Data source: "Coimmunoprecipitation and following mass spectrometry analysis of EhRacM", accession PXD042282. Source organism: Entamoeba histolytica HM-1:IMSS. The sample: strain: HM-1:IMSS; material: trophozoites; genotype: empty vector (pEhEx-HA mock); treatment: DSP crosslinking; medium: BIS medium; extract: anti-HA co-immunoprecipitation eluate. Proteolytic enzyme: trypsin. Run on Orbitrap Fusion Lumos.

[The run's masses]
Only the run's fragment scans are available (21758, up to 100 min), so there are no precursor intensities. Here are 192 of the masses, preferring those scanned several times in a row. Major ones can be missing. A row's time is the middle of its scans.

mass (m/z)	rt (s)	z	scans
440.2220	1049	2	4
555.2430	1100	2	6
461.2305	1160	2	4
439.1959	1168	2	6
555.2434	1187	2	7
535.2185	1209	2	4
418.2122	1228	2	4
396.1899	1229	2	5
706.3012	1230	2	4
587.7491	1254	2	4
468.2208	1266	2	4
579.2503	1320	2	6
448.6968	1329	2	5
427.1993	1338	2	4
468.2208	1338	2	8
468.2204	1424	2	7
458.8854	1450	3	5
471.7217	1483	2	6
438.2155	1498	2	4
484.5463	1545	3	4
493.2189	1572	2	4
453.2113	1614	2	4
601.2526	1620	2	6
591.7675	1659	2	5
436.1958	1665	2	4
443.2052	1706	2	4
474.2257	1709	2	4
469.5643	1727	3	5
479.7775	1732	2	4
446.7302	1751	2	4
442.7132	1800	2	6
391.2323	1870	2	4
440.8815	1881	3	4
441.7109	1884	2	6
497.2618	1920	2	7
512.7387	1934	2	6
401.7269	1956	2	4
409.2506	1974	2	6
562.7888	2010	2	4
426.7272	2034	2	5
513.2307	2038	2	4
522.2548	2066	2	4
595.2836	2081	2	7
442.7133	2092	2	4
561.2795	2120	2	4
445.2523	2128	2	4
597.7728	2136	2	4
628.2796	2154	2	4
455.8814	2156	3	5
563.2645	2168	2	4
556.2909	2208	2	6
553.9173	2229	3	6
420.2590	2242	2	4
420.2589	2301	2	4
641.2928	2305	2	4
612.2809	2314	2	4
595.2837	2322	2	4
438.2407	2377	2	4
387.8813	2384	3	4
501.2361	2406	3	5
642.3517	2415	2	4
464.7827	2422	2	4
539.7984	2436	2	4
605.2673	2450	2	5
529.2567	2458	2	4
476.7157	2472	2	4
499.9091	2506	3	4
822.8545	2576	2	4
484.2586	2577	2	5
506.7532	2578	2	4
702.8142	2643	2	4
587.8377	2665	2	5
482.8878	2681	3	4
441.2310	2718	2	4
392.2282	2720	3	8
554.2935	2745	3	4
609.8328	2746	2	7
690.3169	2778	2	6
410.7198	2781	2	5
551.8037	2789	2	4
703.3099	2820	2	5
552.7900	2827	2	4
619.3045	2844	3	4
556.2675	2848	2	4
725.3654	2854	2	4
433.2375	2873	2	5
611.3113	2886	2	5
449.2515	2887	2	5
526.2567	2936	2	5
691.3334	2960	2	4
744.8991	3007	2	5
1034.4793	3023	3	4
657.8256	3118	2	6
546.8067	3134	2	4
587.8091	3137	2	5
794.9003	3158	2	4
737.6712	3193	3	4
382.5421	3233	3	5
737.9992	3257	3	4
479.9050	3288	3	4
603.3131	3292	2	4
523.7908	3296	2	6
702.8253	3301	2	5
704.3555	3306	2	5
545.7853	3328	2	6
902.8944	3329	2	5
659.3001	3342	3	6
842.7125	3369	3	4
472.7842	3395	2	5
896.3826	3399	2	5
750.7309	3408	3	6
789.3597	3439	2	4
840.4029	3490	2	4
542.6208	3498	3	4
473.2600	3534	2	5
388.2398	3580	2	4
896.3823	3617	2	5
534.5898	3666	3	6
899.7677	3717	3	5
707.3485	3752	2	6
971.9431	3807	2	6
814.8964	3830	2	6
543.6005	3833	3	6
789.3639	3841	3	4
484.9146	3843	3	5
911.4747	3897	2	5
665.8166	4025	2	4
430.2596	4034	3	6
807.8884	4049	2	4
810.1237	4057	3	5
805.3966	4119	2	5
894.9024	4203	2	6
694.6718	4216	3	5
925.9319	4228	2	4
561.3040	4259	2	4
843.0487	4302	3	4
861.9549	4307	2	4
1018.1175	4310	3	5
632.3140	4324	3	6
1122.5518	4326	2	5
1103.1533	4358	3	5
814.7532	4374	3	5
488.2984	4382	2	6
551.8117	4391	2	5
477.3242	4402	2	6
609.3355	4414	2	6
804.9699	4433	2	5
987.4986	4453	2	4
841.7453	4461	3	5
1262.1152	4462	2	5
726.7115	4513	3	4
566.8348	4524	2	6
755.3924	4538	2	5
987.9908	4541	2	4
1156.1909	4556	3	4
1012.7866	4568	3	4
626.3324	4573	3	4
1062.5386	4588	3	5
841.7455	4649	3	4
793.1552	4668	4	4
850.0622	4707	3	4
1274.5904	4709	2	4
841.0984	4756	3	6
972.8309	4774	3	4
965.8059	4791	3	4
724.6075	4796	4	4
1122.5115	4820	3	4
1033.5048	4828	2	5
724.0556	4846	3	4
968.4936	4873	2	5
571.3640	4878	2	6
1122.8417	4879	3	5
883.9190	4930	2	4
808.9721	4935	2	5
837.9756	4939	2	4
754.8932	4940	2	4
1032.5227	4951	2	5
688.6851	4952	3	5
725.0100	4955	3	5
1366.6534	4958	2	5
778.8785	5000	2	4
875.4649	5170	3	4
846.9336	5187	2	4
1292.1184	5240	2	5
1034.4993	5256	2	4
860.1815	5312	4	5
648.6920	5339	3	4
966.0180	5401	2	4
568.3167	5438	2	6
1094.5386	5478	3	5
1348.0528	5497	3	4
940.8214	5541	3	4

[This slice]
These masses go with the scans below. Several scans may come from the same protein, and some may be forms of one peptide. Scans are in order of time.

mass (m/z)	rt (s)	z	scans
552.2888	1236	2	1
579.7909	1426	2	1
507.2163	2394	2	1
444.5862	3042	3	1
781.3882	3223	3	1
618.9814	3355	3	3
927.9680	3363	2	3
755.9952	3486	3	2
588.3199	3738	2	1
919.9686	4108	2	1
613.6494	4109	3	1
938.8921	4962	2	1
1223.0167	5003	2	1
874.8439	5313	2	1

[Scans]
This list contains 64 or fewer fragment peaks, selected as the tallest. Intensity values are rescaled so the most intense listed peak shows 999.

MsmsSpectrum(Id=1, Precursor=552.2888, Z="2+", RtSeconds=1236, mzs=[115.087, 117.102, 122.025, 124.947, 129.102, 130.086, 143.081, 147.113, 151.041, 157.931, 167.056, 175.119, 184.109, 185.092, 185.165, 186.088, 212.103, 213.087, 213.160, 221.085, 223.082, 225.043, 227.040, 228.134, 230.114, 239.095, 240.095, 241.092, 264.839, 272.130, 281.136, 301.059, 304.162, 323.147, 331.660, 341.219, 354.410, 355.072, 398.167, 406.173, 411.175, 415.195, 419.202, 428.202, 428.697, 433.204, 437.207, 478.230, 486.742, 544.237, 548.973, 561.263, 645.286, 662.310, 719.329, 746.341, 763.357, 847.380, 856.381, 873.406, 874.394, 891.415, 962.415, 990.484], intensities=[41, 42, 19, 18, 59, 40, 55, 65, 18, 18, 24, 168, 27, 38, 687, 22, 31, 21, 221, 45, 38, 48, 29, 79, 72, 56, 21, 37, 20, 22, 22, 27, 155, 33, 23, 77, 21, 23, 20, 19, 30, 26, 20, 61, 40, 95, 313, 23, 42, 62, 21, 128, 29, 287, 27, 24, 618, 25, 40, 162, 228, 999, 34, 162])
Top candidate: IVQTTQEER (near certain)
Assigned peaks:
175.12  y1
185.17  a2
212.10  int(QT-H2O)
213.16  b2
228.13  int(VQ)
230.11  int(QT)
272.13  y4-H2O²⁺
281.14  y4²⁺
304.16  y2
323.15  y5-NH3²⁺
331.66  y5²⁺
341.22  b3
415.20  y3-H2O
433.20  y3
437.21  y7-H2O²⁺
486.74  y8-H2O²⁺
544.24  y4-NH3
561.26  y4
645.29  y5-NH3
662.31  y5
763.36  y6
873.41  y7-H2O
874.39  y7-NH3
891.42  y7
990.48  y8

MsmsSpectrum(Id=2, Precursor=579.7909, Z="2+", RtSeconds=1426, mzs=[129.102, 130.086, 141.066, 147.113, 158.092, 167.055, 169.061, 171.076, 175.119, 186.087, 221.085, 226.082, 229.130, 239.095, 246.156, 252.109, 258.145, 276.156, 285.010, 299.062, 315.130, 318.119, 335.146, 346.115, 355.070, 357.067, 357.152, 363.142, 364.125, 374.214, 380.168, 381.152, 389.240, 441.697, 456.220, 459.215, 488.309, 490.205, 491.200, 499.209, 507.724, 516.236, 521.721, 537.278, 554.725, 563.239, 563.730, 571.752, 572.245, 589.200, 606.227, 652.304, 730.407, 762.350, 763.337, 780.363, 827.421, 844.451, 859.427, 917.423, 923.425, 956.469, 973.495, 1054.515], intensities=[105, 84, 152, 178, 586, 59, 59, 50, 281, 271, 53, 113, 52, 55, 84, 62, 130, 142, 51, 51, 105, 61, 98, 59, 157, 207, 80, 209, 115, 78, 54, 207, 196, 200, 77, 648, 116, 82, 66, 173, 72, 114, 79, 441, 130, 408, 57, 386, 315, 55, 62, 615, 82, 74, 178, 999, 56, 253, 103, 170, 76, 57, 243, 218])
Top candidate: NAENNQVIEK (near certain)
Assigned peaks:
129.10  y1-H2O
130.09  y1-NH3
147.11  y1
158.09  a2
169.06  b2-NH3
186.09  b2
258.15  y2-H2O
276.16  y2
315.13  b3
357.15  int(NNQ)
389.24  y3
456.22  int(NNQV)
488.31  y4
730.41  y6
827.42  y7-NH3
844.45  y7
956.47  y8-NH3
973.50  y8

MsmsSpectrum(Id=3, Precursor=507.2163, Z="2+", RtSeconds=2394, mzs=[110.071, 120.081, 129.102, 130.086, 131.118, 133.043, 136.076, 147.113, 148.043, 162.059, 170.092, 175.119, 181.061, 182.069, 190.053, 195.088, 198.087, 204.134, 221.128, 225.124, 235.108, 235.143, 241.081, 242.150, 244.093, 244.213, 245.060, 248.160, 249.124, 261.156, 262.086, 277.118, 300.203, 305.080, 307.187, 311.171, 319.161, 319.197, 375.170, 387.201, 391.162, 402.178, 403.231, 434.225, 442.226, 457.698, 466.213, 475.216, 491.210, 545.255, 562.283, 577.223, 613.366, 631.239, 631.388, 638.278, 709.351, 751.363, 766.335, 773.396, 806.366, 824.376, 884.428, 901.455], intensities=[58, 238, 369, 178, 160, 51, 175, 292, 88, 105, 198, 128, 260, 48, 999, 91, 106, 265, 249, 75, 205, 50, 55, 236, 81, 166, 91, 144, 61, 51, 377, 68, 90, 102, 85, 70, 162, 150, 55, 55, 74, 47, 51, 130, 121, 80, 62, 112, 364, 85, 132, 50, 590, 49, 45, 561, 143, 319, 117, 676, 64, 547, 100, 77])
Top candidate: [Acetyl]-M[Oxidation]DFQDATK (near certain)
Assigned peaks:
120.08  F immonium
129.10  y1-H2O
130.09  y1-NH3
147.11  y1
162.06  a1
190.05  b1
241.08  b2-CH4SO
248.16  y2
305.08  b2
319.20  y3
391.16  int(DFQ)
434.23  y4
475.22  prec-CH4SO²⁺
545.26  y5-NH3
562.28  y5
631.24  b5-CH4SO
709.35  y6
806.37  y7-H2O
824.38  y7

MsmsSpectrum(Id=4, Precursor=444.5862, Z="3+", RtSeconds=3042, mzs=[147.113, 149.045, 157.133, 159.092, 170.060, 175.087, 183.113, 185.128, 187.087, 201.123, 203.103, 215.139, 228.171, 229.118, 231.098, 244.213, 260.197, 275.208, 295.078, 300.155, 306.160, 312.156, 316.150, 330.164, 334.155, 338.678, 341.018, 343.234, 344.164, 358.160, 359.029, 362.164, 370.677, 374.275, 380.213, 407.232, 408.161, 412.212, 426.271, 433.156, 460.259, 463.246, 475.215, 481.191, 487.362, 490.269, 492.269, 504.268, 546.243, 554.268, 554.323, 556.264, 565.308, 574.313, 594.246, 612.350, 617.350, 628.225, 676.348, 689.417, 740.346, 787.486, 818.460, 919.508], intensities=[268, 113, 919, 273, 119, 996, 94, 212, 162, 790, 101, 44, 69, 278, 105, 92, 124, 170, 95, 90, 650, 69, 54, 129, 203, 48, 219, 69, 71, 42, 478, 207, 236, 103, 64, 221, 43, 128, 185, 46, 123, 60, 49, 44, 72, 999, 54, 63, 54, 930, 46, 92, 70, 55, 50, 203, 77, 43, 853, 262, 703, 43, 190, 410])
Top candidate: ALDLTESDIVKK (near certain)
Assigned peaks:
147.11  y1
157.13  a2
185.13  b2
275.21  y2
300.16  b3
312.16  int(DLT-H2O)
316.15  int(SDI)
330.16  int(DLT)
374.28  y3
433.16  int(TESD)
460.26  y8²⁺
487.36  y4
565.31  y10-H2O²⁺
574.31  y10²⁺
689.42  y6
818.46  y7
919.51  y8

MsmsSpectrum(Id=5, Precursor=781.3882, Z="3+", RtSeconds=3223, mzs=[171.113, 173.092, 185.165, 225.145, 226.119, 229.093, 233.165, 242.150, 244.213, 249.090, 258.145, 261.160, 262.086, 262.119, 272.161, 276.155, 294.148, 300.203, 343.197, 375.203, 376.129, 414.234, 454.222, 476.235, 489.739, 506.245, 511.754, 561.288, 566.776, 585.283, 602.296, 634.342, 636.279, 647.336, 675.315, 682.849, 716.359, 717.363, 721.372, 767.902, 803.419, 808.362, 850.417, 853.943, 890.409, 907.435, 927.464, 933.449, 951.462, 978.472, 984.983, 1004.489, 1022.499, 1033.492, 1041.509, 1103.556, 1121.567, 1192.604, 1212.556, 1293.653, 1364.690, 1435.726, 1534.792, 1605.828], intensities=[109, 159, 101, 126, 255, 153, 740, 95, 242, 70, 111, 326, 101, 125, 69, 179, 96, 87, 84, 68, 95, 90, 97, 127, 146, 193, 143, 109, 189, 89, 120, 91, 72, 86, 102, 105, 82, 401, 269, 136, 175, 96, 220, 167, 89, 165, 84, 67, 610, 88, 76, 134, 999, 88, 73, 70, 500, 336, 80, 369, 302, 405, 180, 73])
Top candidate: IFNNM[Oxidation]TAVAATAVATESKTEEK (near certain)
Assigned peaks:
171.11  int(AV)
173.09  int(TA)
229.09  int(NN)
233.17  a2
242.15  int(AVA)
249.09  int(M[Oxidation]T)
258.15  y2-H2O
261.16  b2
262.09  int(NM[Oxidation])
262.12  int(FN)
272.16  int(TAV)
276.16  y2
343.20  int(TAVA)
375.20  b3
376.13  int(NNM[Oxidation])
476.24  y8²⁺
506.25  y4
511.75  y9²⁺
561.29  y10²⁺
634.34  y5
636.28  b5
647.34  y12²⁺
682.85  y13²⁺
721.37  y6
767.90  y15²⁺
803.42  y16²⁺
808.36  b7
850.42  y7
853.94  y17²⁺
890.41  b8-NH3
907.44  b8
927.46  y18²⁺
933.45  y8-H2O
951.46  y8
978.47  b9
1004.49  y9-H2O
1022.50  y9
1041.51  y20²⁺
1103.56  y10-H2O
1121.57  y10
1192.60  y11
1293.65  y12
1364.69  y13
1435.73  y14
1534.79  y15
1605.83  y16

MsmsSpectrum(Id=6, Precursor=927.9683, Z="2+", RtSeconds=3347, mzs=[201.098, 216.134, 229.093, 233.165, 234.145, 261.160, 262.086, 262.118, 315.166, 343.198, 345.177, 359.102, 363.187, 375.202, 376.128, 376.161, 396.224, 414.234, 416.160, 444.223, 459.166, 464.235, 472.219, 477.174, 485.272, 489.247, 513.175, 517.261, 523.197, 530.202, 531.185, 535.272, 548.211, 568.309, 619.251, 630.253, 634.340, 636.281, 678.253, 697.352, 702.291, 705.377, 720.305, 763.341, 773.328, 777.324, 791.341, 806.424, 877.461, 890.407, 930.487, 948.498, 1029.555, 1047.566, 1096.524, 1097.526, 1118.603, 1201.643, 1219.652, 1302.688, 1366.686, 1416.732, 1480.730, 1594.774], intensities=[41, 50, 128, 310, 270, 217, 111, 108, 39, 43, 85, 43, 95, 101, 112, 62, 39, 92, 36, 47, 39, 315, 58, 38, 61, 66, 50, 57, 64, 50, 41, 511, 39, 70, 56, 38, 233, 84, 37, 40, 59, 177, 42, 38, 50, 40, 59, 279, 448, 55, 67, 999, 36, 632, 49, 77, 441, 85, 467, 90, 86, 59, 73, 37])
Compared with scan 5, the neutral mass is about 487.22 Da lighter. Recurring here: scan 5's b2, b3 and b5. Moved by the same mass: that scan's y6 to 234.15 (y2 here), y7 to 363.19 (y3 here), y8 to 464.24 (y4 here), y9 to 535.27 (y5 here), y10 to 634.34 (y6 here).
Top candidate: IFNNM[Oxidation]TAVAATAVATESK (near certain)
Assigned peaks:
201.10  int(NN-CO)
216.13  y2-H2O
229.09  int(NN)
233.17  a2
234.15  y2
261.16  b2
262.09  int(NM[Oxidation])
262.12  int(FN)
315.17  int(AATA)
343.20  int(TAVA)
345.18  y3-H2O
363.19  y3
375.20  b3
376.13  int(NNM[Oxidation])
376.16  int(FNN)
464.24  y4
472.22  b4-NH3
477.17  int(NNM[Oxidation]T)
489.25  b4
517.26  y5-H2O
523.20  int(FNNM[Oxidation])
535.27  y5
619.25  b5-NH3
634.34  y6
636.28  b5
705.38  y7
720.31  b6-NH3
791.34  b7-NH3
806.42  y8
877.46  y9
890.41  b8-NH3
930.49  y10-H2O
948.50  y10
1029.56  y11-H2O
1047.57  y11
1118.60  y12
1201.64  y13-H2O
1219.65  y13
1302.69  y14-CH4SO
1366.69  y14
1416.73  y15-CH4SO
1480.73  y15
1594.77  y16

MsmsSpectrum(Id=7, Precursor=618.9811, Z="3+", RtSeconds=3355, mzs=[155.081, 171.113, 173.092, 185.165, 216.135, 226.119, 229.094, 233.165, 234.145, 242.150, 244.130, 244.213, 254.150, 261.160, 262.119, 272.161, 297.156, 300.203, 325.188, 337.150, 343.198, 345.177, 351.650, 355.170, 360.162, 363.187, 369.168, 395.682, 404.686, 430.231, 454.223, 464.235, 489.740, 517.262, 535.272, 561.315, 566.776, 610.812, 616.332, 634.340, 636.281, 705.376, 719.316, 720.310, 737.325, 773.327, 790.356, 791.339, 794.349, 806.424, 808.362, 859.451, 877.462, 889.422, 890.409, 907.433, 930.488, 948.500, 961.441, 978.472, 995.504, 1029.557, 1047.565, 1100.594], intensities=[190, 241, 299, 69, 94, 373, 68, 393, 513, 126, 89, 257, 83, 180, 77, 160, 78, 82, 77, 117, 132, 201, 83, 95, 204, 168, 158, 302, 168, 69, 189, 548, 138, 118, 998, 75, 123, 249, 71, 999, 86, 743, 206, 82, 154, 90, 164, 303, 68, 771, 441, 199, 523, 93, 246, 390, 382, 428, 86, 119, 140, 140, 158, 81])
The same neutral mass as scan 6, in a different charge state and at about the same time. Shared peaks include that scan's y4, y5, y6, y7, y8, y9, y10 and y11.
Top candidate: IFNNM[Oxidation]TAVAATAVATESK (near certain)
Assigned peaks:
171.11  int(AV)
173.09  y3-H2O²⁺
216.14  y2-H2O
226.12  int(AAT-H2O)
229.09  int(NN)
233.17  a2
234.15  y2
242.15  int(AVA)
244.13  int(AAT)
254.15  int(TAV-H2O)
261.16  b2
262.12  int(FN)
272.16  int(TAV)
343.20  int(TAVA)
345.18  y3-H2O
363.19  y3
430.23  y9-H2O²⁺
464.24  y4
517.26  y5-H2O
535.27  y5
616.33  y6-H2O
634.34  y6
636.28  b5
705.38  y7
719.32  b6-H2O
737.33  b6
790.36  b7-H2O
791.34  b7-NH3
806.42  y8
808.36  b7
859.45  y9-H2O
877.46  y9
889.42  b8-H2O
890.41  b8-NH3
907.43  b8
930.49  y10-H2O
948.50  y10
961.44  b9-NH3
978.47  b9
1029.56  y11-H2O
1047.57  y11
1100.59  y12-H2O

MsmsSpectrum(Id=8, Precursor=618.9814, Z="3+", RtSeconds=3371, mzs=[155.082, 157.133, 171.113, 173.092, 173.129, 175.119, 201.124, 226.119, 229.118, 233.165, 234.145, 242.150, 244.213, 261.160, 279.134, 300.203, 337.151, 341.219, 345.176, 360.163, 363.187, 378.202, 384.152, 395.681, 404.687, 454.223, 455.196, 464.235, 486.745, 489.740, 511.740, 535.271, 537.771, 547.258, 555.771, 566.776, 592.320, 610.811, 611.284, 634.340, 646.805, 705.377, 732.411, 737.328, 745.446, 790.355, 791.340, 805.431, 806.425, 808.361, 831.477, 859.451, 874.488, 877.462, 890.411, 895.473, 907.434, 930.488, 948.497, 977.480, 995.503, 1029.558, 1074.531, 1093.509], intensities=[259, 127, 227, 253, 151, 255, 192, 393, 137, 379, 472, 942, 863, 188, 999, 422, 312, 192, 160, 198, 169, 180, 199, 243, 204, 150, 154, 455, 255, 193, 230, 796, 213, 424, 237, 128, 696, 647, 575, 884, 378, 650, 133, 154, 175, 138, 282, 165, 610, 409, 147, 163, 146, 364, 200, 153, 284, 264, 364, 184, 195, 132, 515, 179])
Same neutral mass as scan 6, in a different charge state and at about the same time. Recurring here: that scan's y3, y4, y5, y6, y7, y8, y9 and y10.
Top candidate: IFNNM[Oxidation]TAVAATAVATESK (near certain)
Assigned peaks:
173.09  y3-H2O²⁺
233.17  a2
234.15  y2
242.15  int(AVA)
261.16  b2
345.18  y3-H2O
363.19  y3
464.24  y4
535.27  y5
634.34  y6
705.38  y7
737.33  b6
790.36  b7-H2O
791.34  b7-NH3
806.43  y8
808.36  b7
859.45  y9-H2O
877.46  y9
890.41  b8-NH3
907.43  b8
930.49  y10-H2O
948.50  y10
1029.56  y11-H2O

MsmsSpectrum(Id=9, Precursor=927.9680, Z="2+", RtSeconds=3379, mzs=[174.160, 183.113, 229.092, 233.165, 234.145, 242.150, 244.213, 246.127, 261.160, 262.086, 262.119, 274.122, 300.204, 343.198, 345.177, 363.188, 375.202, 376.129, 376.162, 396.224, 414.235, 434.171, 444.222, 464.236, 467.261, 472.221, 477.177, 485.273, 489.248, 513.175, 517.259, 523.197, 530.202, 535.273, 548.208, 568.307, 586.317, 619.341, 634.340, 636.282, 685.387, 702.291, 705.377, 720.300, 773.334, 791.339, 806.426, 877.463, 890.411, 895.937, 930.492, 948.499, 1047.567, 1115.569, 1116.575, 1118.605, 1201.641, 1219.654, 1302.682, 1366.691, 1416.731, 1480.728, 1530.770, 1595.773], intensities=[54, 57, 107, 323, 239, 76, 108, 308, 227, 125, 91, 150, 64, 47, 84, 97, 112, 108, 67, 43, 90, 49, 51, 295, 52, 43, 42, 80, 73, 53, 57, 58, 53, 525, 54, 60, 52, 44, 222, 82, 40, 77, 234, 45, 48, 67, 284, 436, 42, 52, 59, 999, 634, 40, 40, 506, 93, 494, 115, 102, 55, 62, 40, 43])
The same neutral mass as scan 7, at another charge and at about the same time. The peaks in common include that scan's y4, y5, y6, y7, y8, y9, y10 and y11.
Top candidate: IFNNM[Oxidation]TAVAATAVATESK (near certain)
Assigned peaks:
229.09  int(NN)
233.17  a2
234.15  y2
242.15  int(AVA)
261.16  b2
262.09  int(NM[Oxidation])
262.12  int(FN)
343.20  int(TAVA)
345.18  y3-H2O
363.19  y3
375.20  b3
376.13  int(NNM[Oxidation])
376.16  int(FNN)
434.17  int(NM[Oxidation]TA)
464.24  y4
472.22  b4-NH3
477.18  int(NNM[Oxidation]T)
489.25  b4
517.26  y5-H2O
523.20  int(FNNM[Oxidation])
535.27  y5
634.34  y6
636.28  b5
705.38  y7
720.30  b6-NH3
791.34  b7-NH3
806.43  y8
877.46  y9
890.41  b8-NH3
930.49  y10-H2O
948.50  y10
1047.57  y11
1118.61  y12
1201.64  y13-H2O
1219.65  y13
1302.68  y14-CH4SO
1366.69  y14
1416.73  y15-CH4SO
1480.73  y15
1530.77  y16-CH4SO

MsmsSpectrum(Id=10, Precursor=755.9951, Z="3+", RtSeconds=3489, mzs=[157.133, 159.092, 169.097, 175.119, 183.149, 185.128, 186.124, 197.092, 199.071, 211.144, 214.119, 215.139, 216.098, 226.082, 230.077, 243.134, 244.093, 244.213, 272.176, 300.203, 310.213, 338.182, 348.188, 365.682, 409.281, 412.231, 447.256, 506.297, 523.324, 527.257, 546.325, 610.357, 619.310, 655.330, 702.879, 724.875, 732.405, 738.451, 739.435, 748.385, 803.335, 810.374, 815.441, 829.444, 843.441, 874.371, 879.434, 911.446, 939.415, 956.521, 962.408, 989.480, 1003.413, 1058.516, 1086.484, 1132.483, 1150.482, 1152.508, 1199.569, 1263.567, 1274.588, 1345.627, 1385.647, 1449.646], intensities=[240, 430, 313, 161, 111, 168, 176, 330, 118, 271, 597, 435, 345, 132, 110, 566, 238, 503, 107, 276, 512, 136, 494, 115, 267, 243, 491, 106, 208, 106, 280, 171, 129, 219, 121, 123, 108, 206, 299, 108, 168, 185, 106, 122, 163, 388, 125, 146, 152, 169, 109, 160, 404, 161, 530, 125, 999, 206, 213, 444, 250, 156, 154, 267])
Top candidate: VNEDGSSQWIFEAM[Oxidation]EDHQK (near certain)
Assigned peaks:
159.09  W immonium
186.12  a2
197.09  b2-NH3
214.12  b2
412.23  y3
527.26  y4
803.34  y6
810.37  y7-CH4SO
874.37  y7
939.42  y8-CH4SO
962.41  y16²⁺
1003.41  b9
1086.48  y9-CH4SO
1150.48  y9
1199.57  y10-CH4SO
1263.57  b11
1385.65  y11-CH4SO
1449.65  y11
Probably co-isolated: IEIAM[Oxidation]DC[Carbamidomethyl]AASEFYNEETKK, charge 3, m/z 755.67; its peaks: b2 243.13, y6 748.39, y7 911.45, y8 1058.52, y10 1274.59, y11 1345.63

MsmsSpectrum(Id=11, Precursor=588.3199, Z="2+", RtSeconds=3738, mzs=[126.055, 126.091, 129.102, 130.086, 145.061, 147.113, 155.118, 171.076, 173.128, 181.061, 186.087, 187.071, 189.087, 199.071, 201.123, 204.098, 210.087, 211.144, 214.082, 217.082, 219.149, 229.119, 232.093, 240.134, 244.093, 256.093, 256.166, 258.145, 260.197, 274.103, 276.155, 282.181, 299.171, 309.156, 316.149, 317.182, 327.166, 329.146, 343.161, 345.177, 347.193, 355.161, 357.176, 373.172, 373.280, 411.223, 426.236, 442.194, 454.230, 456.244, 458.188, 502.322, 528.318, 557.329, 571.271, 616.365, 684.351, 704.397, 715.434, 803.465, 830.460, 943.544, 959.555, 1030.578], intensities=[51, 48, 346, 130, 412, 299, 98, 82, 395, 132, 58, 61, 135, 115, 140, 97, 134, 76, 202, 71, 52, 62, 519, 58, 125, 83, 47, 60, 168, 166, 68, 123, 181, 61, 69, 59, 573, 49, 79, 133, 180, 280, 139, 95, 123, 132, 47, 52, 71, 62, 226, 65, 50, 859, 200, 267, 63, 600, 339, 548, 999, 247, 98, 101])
Top candidate: ESGVVFPLAEK (near certain)
Assigned peaks:
129.10  y1-H2O
130.09  y1-NH3
147.11  y1
189.09  a2
199.07  b2-H2O
217.08  b2
256.09  b3-H2O
256.17  int(GVV)
258.15  y2-H2O
274.10  b3
276.16  y2
282.18  int(PLA)
345.18  a4
347.19  y3
355.16  b4-H2O
373.17  b4
411.22  int(PLAE)
454.23  b5-H2O
557.33  y5
704.40  y6
803.47  y7
959.56  y9

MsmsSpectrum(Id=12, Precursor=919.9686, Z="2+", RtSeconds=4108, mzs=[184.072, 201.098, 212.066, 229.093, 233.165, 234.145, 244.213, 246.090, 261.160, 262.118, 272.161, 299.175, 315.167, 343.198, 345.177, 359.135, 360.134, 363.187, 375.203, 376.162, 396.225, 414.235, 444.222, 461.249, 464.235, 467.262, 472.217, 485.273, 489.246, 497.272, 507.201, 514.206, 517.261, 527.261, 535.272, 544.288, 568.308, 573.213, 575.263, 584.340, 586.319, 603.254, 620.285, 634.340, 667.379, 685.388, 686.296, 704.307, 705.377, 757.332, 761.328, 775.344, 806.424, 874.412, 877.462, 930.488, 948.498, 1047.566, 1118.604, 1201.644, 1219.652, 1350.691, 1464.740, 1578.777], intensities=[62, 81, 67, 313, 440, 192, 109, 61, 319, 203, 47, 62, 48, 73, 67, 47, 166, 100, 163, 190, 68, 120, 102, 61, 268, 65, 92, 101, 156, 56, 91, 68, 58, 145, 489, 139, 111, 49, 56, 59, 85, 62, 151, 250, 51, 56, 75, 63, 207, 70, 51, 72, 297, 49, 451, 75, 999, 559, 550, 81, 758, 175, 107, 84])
Relative to scan 9, the neutral mass is about 16.00 Da lighter. Recurring here: that scan's y6, y7, y8, y9, y10, y11, y12 and y13. Moved by the same mass: that scan's b5 to 620.29, y14 to 1350.69, y15 to 1464.74.
Top candidate: IFNNMTAVAATAVATESK (near certain)
Assigned peaks:
201.10  int(NN-CO)
229.09  int(NN)
233.17  a2
234.15  y2
246.09  int(NM)
261.16  b2
262.12  int(FN)
272.16  int(TAV)
315.17  int(AATA)
343.20  int(TAVA)
345.18  y3-H2O
360.13  int(NNM)
363.19  y3
375.20  b3
376.16  int(FNN)
461.25  a4
464.24  y4
472.22  b4-NH3
489.25  b4
507.20  int(FNNM)
517.26  y5-H2O
535.27  y5
603.25  b5-NH3
620.29  b5
634.34  y6
704.31  b6-NH3
705.38  y7
775.34  b7-NH3
806.42  y8
874.41  b8-NH3
877.46  y9
930.49  y10-H2O
948.50  y10
1047.57  y11
1118.60  y12
1201.64  y13-H2O
1219.65  y13
1350.69  y14
1464.74  y15
1578.78  y16

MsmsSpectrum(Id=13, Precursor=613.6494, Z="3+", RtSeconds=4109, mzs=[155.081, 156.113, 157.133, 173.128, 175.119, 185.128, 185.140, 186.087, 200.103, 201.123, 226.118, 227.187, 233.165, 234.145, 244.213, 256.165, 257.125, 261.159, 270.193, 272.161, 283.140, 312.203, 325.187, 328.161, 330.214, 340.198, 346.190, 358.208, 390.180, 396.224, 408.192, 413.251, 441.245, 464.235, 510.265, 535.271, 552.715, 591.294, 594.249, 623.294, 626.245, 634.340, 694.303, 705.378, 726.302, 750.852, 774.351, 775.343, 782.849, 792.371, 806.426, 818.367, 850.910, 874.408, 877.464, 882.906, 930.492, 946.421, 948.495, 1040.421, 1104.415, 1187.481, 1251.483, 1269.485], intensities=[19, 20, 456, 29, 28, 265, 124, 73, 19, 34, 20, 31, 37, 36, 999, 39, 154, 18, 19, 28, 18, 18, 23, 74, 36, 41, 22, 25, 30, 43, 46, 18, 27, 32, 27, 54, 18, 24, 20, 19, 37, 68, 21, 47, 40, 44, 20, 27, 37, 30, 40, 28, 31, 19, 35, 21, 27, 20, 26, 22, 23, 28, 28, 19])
Same neutral mass as scan 12, in a different charge state and at about the same time. Shared peaks include scan 12's y2, y4, y5, y6, y7, y8, y9 and y10.
Top candidate: IFNNMTAVAATAVATESK (very likely)
Assigned peaks:
233.17  a2
234.15  y2
261.16  b2
464.24  y4
535.27  y5
634.34  y6
705.38  y7
775.34  b7-NH3
792.37  b7
806.43  y8
874.41  b8-NH3
877.46  y9
930.49  y10-H2O
948.50  y10

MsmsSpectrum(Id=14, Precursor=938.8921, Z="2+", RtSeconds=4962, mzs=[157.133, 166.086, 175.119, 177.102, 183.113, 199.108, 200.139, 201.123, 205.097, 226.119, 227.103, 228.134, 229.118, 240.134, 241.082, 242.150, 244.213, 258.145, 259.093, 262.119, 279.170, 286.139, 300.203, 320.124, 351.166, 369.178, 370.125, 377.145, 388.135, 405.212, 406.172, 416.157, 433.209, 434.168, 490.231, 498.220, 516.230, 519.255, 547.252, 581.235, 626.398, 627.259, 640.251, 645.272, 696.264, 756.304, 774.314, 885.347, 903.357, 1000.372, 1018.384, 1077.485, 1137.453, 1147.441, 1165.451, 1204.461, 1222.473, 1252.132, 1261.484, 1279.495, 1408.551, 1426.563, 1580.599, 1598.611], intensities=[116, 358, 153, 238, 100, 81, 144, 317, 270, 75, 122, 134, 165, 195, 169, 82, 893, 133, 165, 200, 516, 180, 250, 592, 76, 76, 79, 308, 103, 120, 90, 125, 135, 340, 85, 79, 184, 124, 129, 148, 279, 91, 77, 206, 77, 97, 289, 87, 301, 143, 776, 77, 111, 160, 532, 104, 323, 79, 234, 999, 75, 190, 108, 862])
Top candidate: KEEEEEEDFGGFGDLF (toss-up) or EKEEEEEDFGGFGDLF (toss-up)
Assigned peaks for the first candidate:
166.09  y1
177.10  int(FG-CO)
201.12  int(DL-CO)
205.10  int(FG)
229.12  int(DL)
240.13  b2-H2O
241.08  int(EE-H2O)
258.15  b2
259.09  int(EE)
262.12  int(FGG)
279.17  y2
286.14  int(GDL)
320.12  int(DFG)
369.18  b3-H2O
370.13  int(EEE-H2O)
377.15  int(DFGG)
388.14  int(EEE)
433.21  y4-H2O
498.22  b4-H2O
516.23  b4
627.26  b5-H2O
640.25  b11²⁺
645.27  b5
756.30  b6-H2O
774.31  b6
885.35  b7-H2O
903.36  b7
1000.37  b8-H2O
1018.38  b8
1137.45  a9
1147.44  b9-H2O
1165.45  b9
1204.46  b10-H2O
1222.47  b10
1261.48  b11-H2O
1279.50  b11
1408.55  b12-H2O
1426.56  b12
1580.60  b14-H2O
1598.61  b14

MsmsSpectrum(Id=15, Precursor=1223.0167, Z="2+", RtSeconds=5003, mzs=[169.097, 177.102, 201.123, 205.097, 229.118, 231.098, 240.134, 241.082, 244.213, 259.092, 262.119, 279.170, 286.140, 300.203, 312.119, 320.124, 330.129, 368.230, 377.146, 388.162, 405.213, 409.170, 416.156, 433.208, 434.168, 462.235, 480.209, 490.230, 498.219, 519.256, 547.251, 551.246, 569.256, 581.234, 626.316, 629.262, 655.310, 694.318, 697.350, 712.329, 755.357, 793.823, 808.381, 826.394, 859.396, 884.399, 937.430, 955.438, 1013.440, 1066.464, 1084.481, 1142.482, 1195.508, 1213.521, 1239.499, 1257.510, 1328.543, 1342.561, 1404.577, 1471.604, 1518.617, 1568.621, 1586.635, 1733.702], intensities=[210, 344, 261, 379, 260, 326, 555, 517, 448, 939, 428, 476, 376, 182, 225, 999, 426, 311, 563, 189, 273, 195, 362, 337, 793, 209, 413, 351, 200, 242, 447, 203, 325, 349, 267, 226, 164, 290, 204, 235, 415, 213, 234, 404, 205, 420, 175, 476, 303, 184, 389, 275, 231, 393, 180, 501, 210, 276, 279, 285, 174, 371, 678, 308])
Top candidate: EEAPAAKEEEEEEDFGGFGDLF (near certain)
Assigned peaks:
169.10  int(AP)
177.10  int(FG-CO)
201.12  int(DL-CO)
205.10  int(FG)
229.12  int(DL)
231.10  a2
240.13  int(APA)
241.08  b2-H2O
259.09  b2
262.12  int(FGG)
279.17  y2
286.14  int(GDL)
312.12  b3-H2O
320.12  int(DFG)
330.13  b3
368.23  int(PAAK)
377.15  int(DFGG)
409.17  b4-H2O
433.21  y4-H2O
480.21  b5-H2O
498.22  b5
551.25  b6-H2O
569.26  b6
626.32  int(PAAKEE)
655.31  y6
694.32  y7-H2O
697.35  b7
712.33  y7
793.82  b14²⁺
808.38  b8-H2O
826.39  b8
859.40  y8
937.43  b9-H2O
955.44  b9
1066.46  b10-H2O
1084.48  b10
1195.51  b11-H2O
1213.52  b11
1342.56  b12
1471.60  b13
1568.62  b14-H2O
1586.64  b14
1733.70  b15

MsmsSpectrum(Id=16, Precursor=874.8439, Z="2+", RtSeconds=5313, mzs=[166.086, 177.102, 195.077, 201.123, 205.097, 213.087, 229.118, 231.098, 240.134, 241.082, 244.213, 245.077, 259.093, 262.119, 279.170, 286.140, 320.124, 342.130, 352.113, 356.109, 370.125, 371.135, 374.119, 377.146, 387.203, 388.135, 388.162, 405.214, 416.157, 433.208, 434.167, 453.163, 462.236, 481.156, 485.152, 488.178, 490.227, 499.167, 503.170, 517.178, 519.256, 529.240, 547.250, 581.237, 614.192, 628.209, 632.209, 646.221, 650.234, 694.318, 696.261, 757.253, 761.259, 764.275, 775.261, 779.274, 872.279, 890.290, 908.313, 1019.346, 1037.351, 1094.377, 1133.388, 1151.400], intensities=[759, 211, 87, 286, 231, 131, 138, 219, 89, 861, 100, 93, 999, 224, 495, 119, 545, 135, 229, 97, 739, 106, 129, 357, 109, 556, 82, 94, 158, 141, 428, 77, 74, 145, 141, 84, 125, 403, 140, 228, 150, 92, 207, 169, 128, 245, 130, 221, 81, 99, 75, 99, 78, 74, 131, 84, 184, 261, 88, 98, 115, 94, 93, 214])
Against scan 15, this peptide measures about 696.35 Da lighter. Recurring here: scan 15's b2 and y2. Moved by the same mass: that scan's b10 to 388.14 (b3 here), b11 to 517.18 (b4 here), b12 to 646.22 (b5 here), b13 to 775.26 (b6 here), b14 to 890.29 (b7 here).
Top candidate: EEEEEEDFGGFGDLF (near certain)
Assigned peaks:
166.09  y1
177.10  int(FG-CO)
201.12  int(DL-CO)
205.10  int(FG)
229.12  int(DL)
231.10  a2
241.08  b2-H2O
245.08  int(ED)
259.09  b2
262.12  int(FGG)
279.17  y2
286.14  int(GDL)
320.12  int(DFG)
356.11  int(EED-H2O)
370.13  b3-H2O
374.12  int(EED)
377.15  int(DFGG)
388.14  b3
433.21  y4-H2O
499.17  b4-H2O
517.18  b4
628.21  b5-H2O
646.22  b5
694.32  y7-H2O
757.25  b6-H2O
775.26  b6
872.28  b7-H2O
890.29  b7
1019.35  b8-H2O
1037.35  b8
1094.38  b9
1133.39  b10-H2O
1151.40  b10

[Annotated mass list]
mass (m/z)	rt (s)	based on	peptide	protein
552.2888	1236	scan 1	IVQTTQEER	Golgi apparatus membrane protein TVP23 homolog (C4LSX2)
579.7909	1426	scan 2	NAENNQVIEK	Golgi apparatus membrane protein TVP23 homolog (C4LSX2)
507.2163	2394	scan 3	[Acetyl]-M[Oxidation]DFQDATK	Golgi apparatus membrane protein TVP23 homolog (C4LSX2)
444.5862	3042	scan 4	ALDLTESDIVKK	60S acidic ribosomal protein P0 (B1N2Z3)
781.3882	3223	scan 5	IFNNM[Oxidation]TAVAATAVATESKTEEK	60S acidic ribosomal protein P0 (B1N2Z3)
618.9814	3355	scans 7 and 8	IFNNM[Oxidation]TAVAATAVATESK	60S acidic ribosomal protein P0 (B1N2Z3)
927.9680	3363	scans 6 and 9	IFNNM[Oxidation]TAVAATAVATESK	60S acidic ribosomal protein P0 (B1N2Z3)
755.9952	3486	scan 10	VNEDGSSQWIFEAM[Oxidation]EDHQK	Golgi apparatus membrane protein TVP23 homolog (C4LSX2)
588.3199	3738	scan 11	ESGVVFPLAEK	60S acidic ribosomal protein P0 (B1N2Z3)
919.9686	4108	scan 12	IFNNMTAVAATAVATESK	60S acidic ribosomal protein P0 (B1N2Z3)
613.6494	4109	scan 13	IFNNMTAVAATAVATESK	60S acidic ribosomal protein P0 (B1N2Z3)
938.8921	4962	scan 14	KEEEEEEDFGGFGDLF (uncertain)	60S acidic ribosomal protein P0 (B1N2Z3), if the peptide is right
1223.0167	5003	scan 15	EEAPAAKEEEEEEDFGGFGDLF	60S acidic ribosomal protein P0 (B1N2Z3)
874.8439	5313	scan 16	EEEEEEDFGGFGDLF	60S acidic ribosomal protein P0 (B1N2Z3)

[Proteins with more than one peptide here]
- Scans 1, 2, 3 and 10: 4 peptides of Golgi apparatus membrane protein TVP23 homolog (EHI_148020, C4LSX2). These scans cover residues 1-27 and 95-113 of its 203 residues.
- Scans 4, 5, 6, 7, 8, 9, 11, 12, 13, 15 and 16: 6 peptides of 60S acidic ribosomal protein P0 (EHI_090400, B1N2Z3). These scans cover residues 210-221, 261-293 and 295-316 of its 316 residues. Scan 14 may belong here too.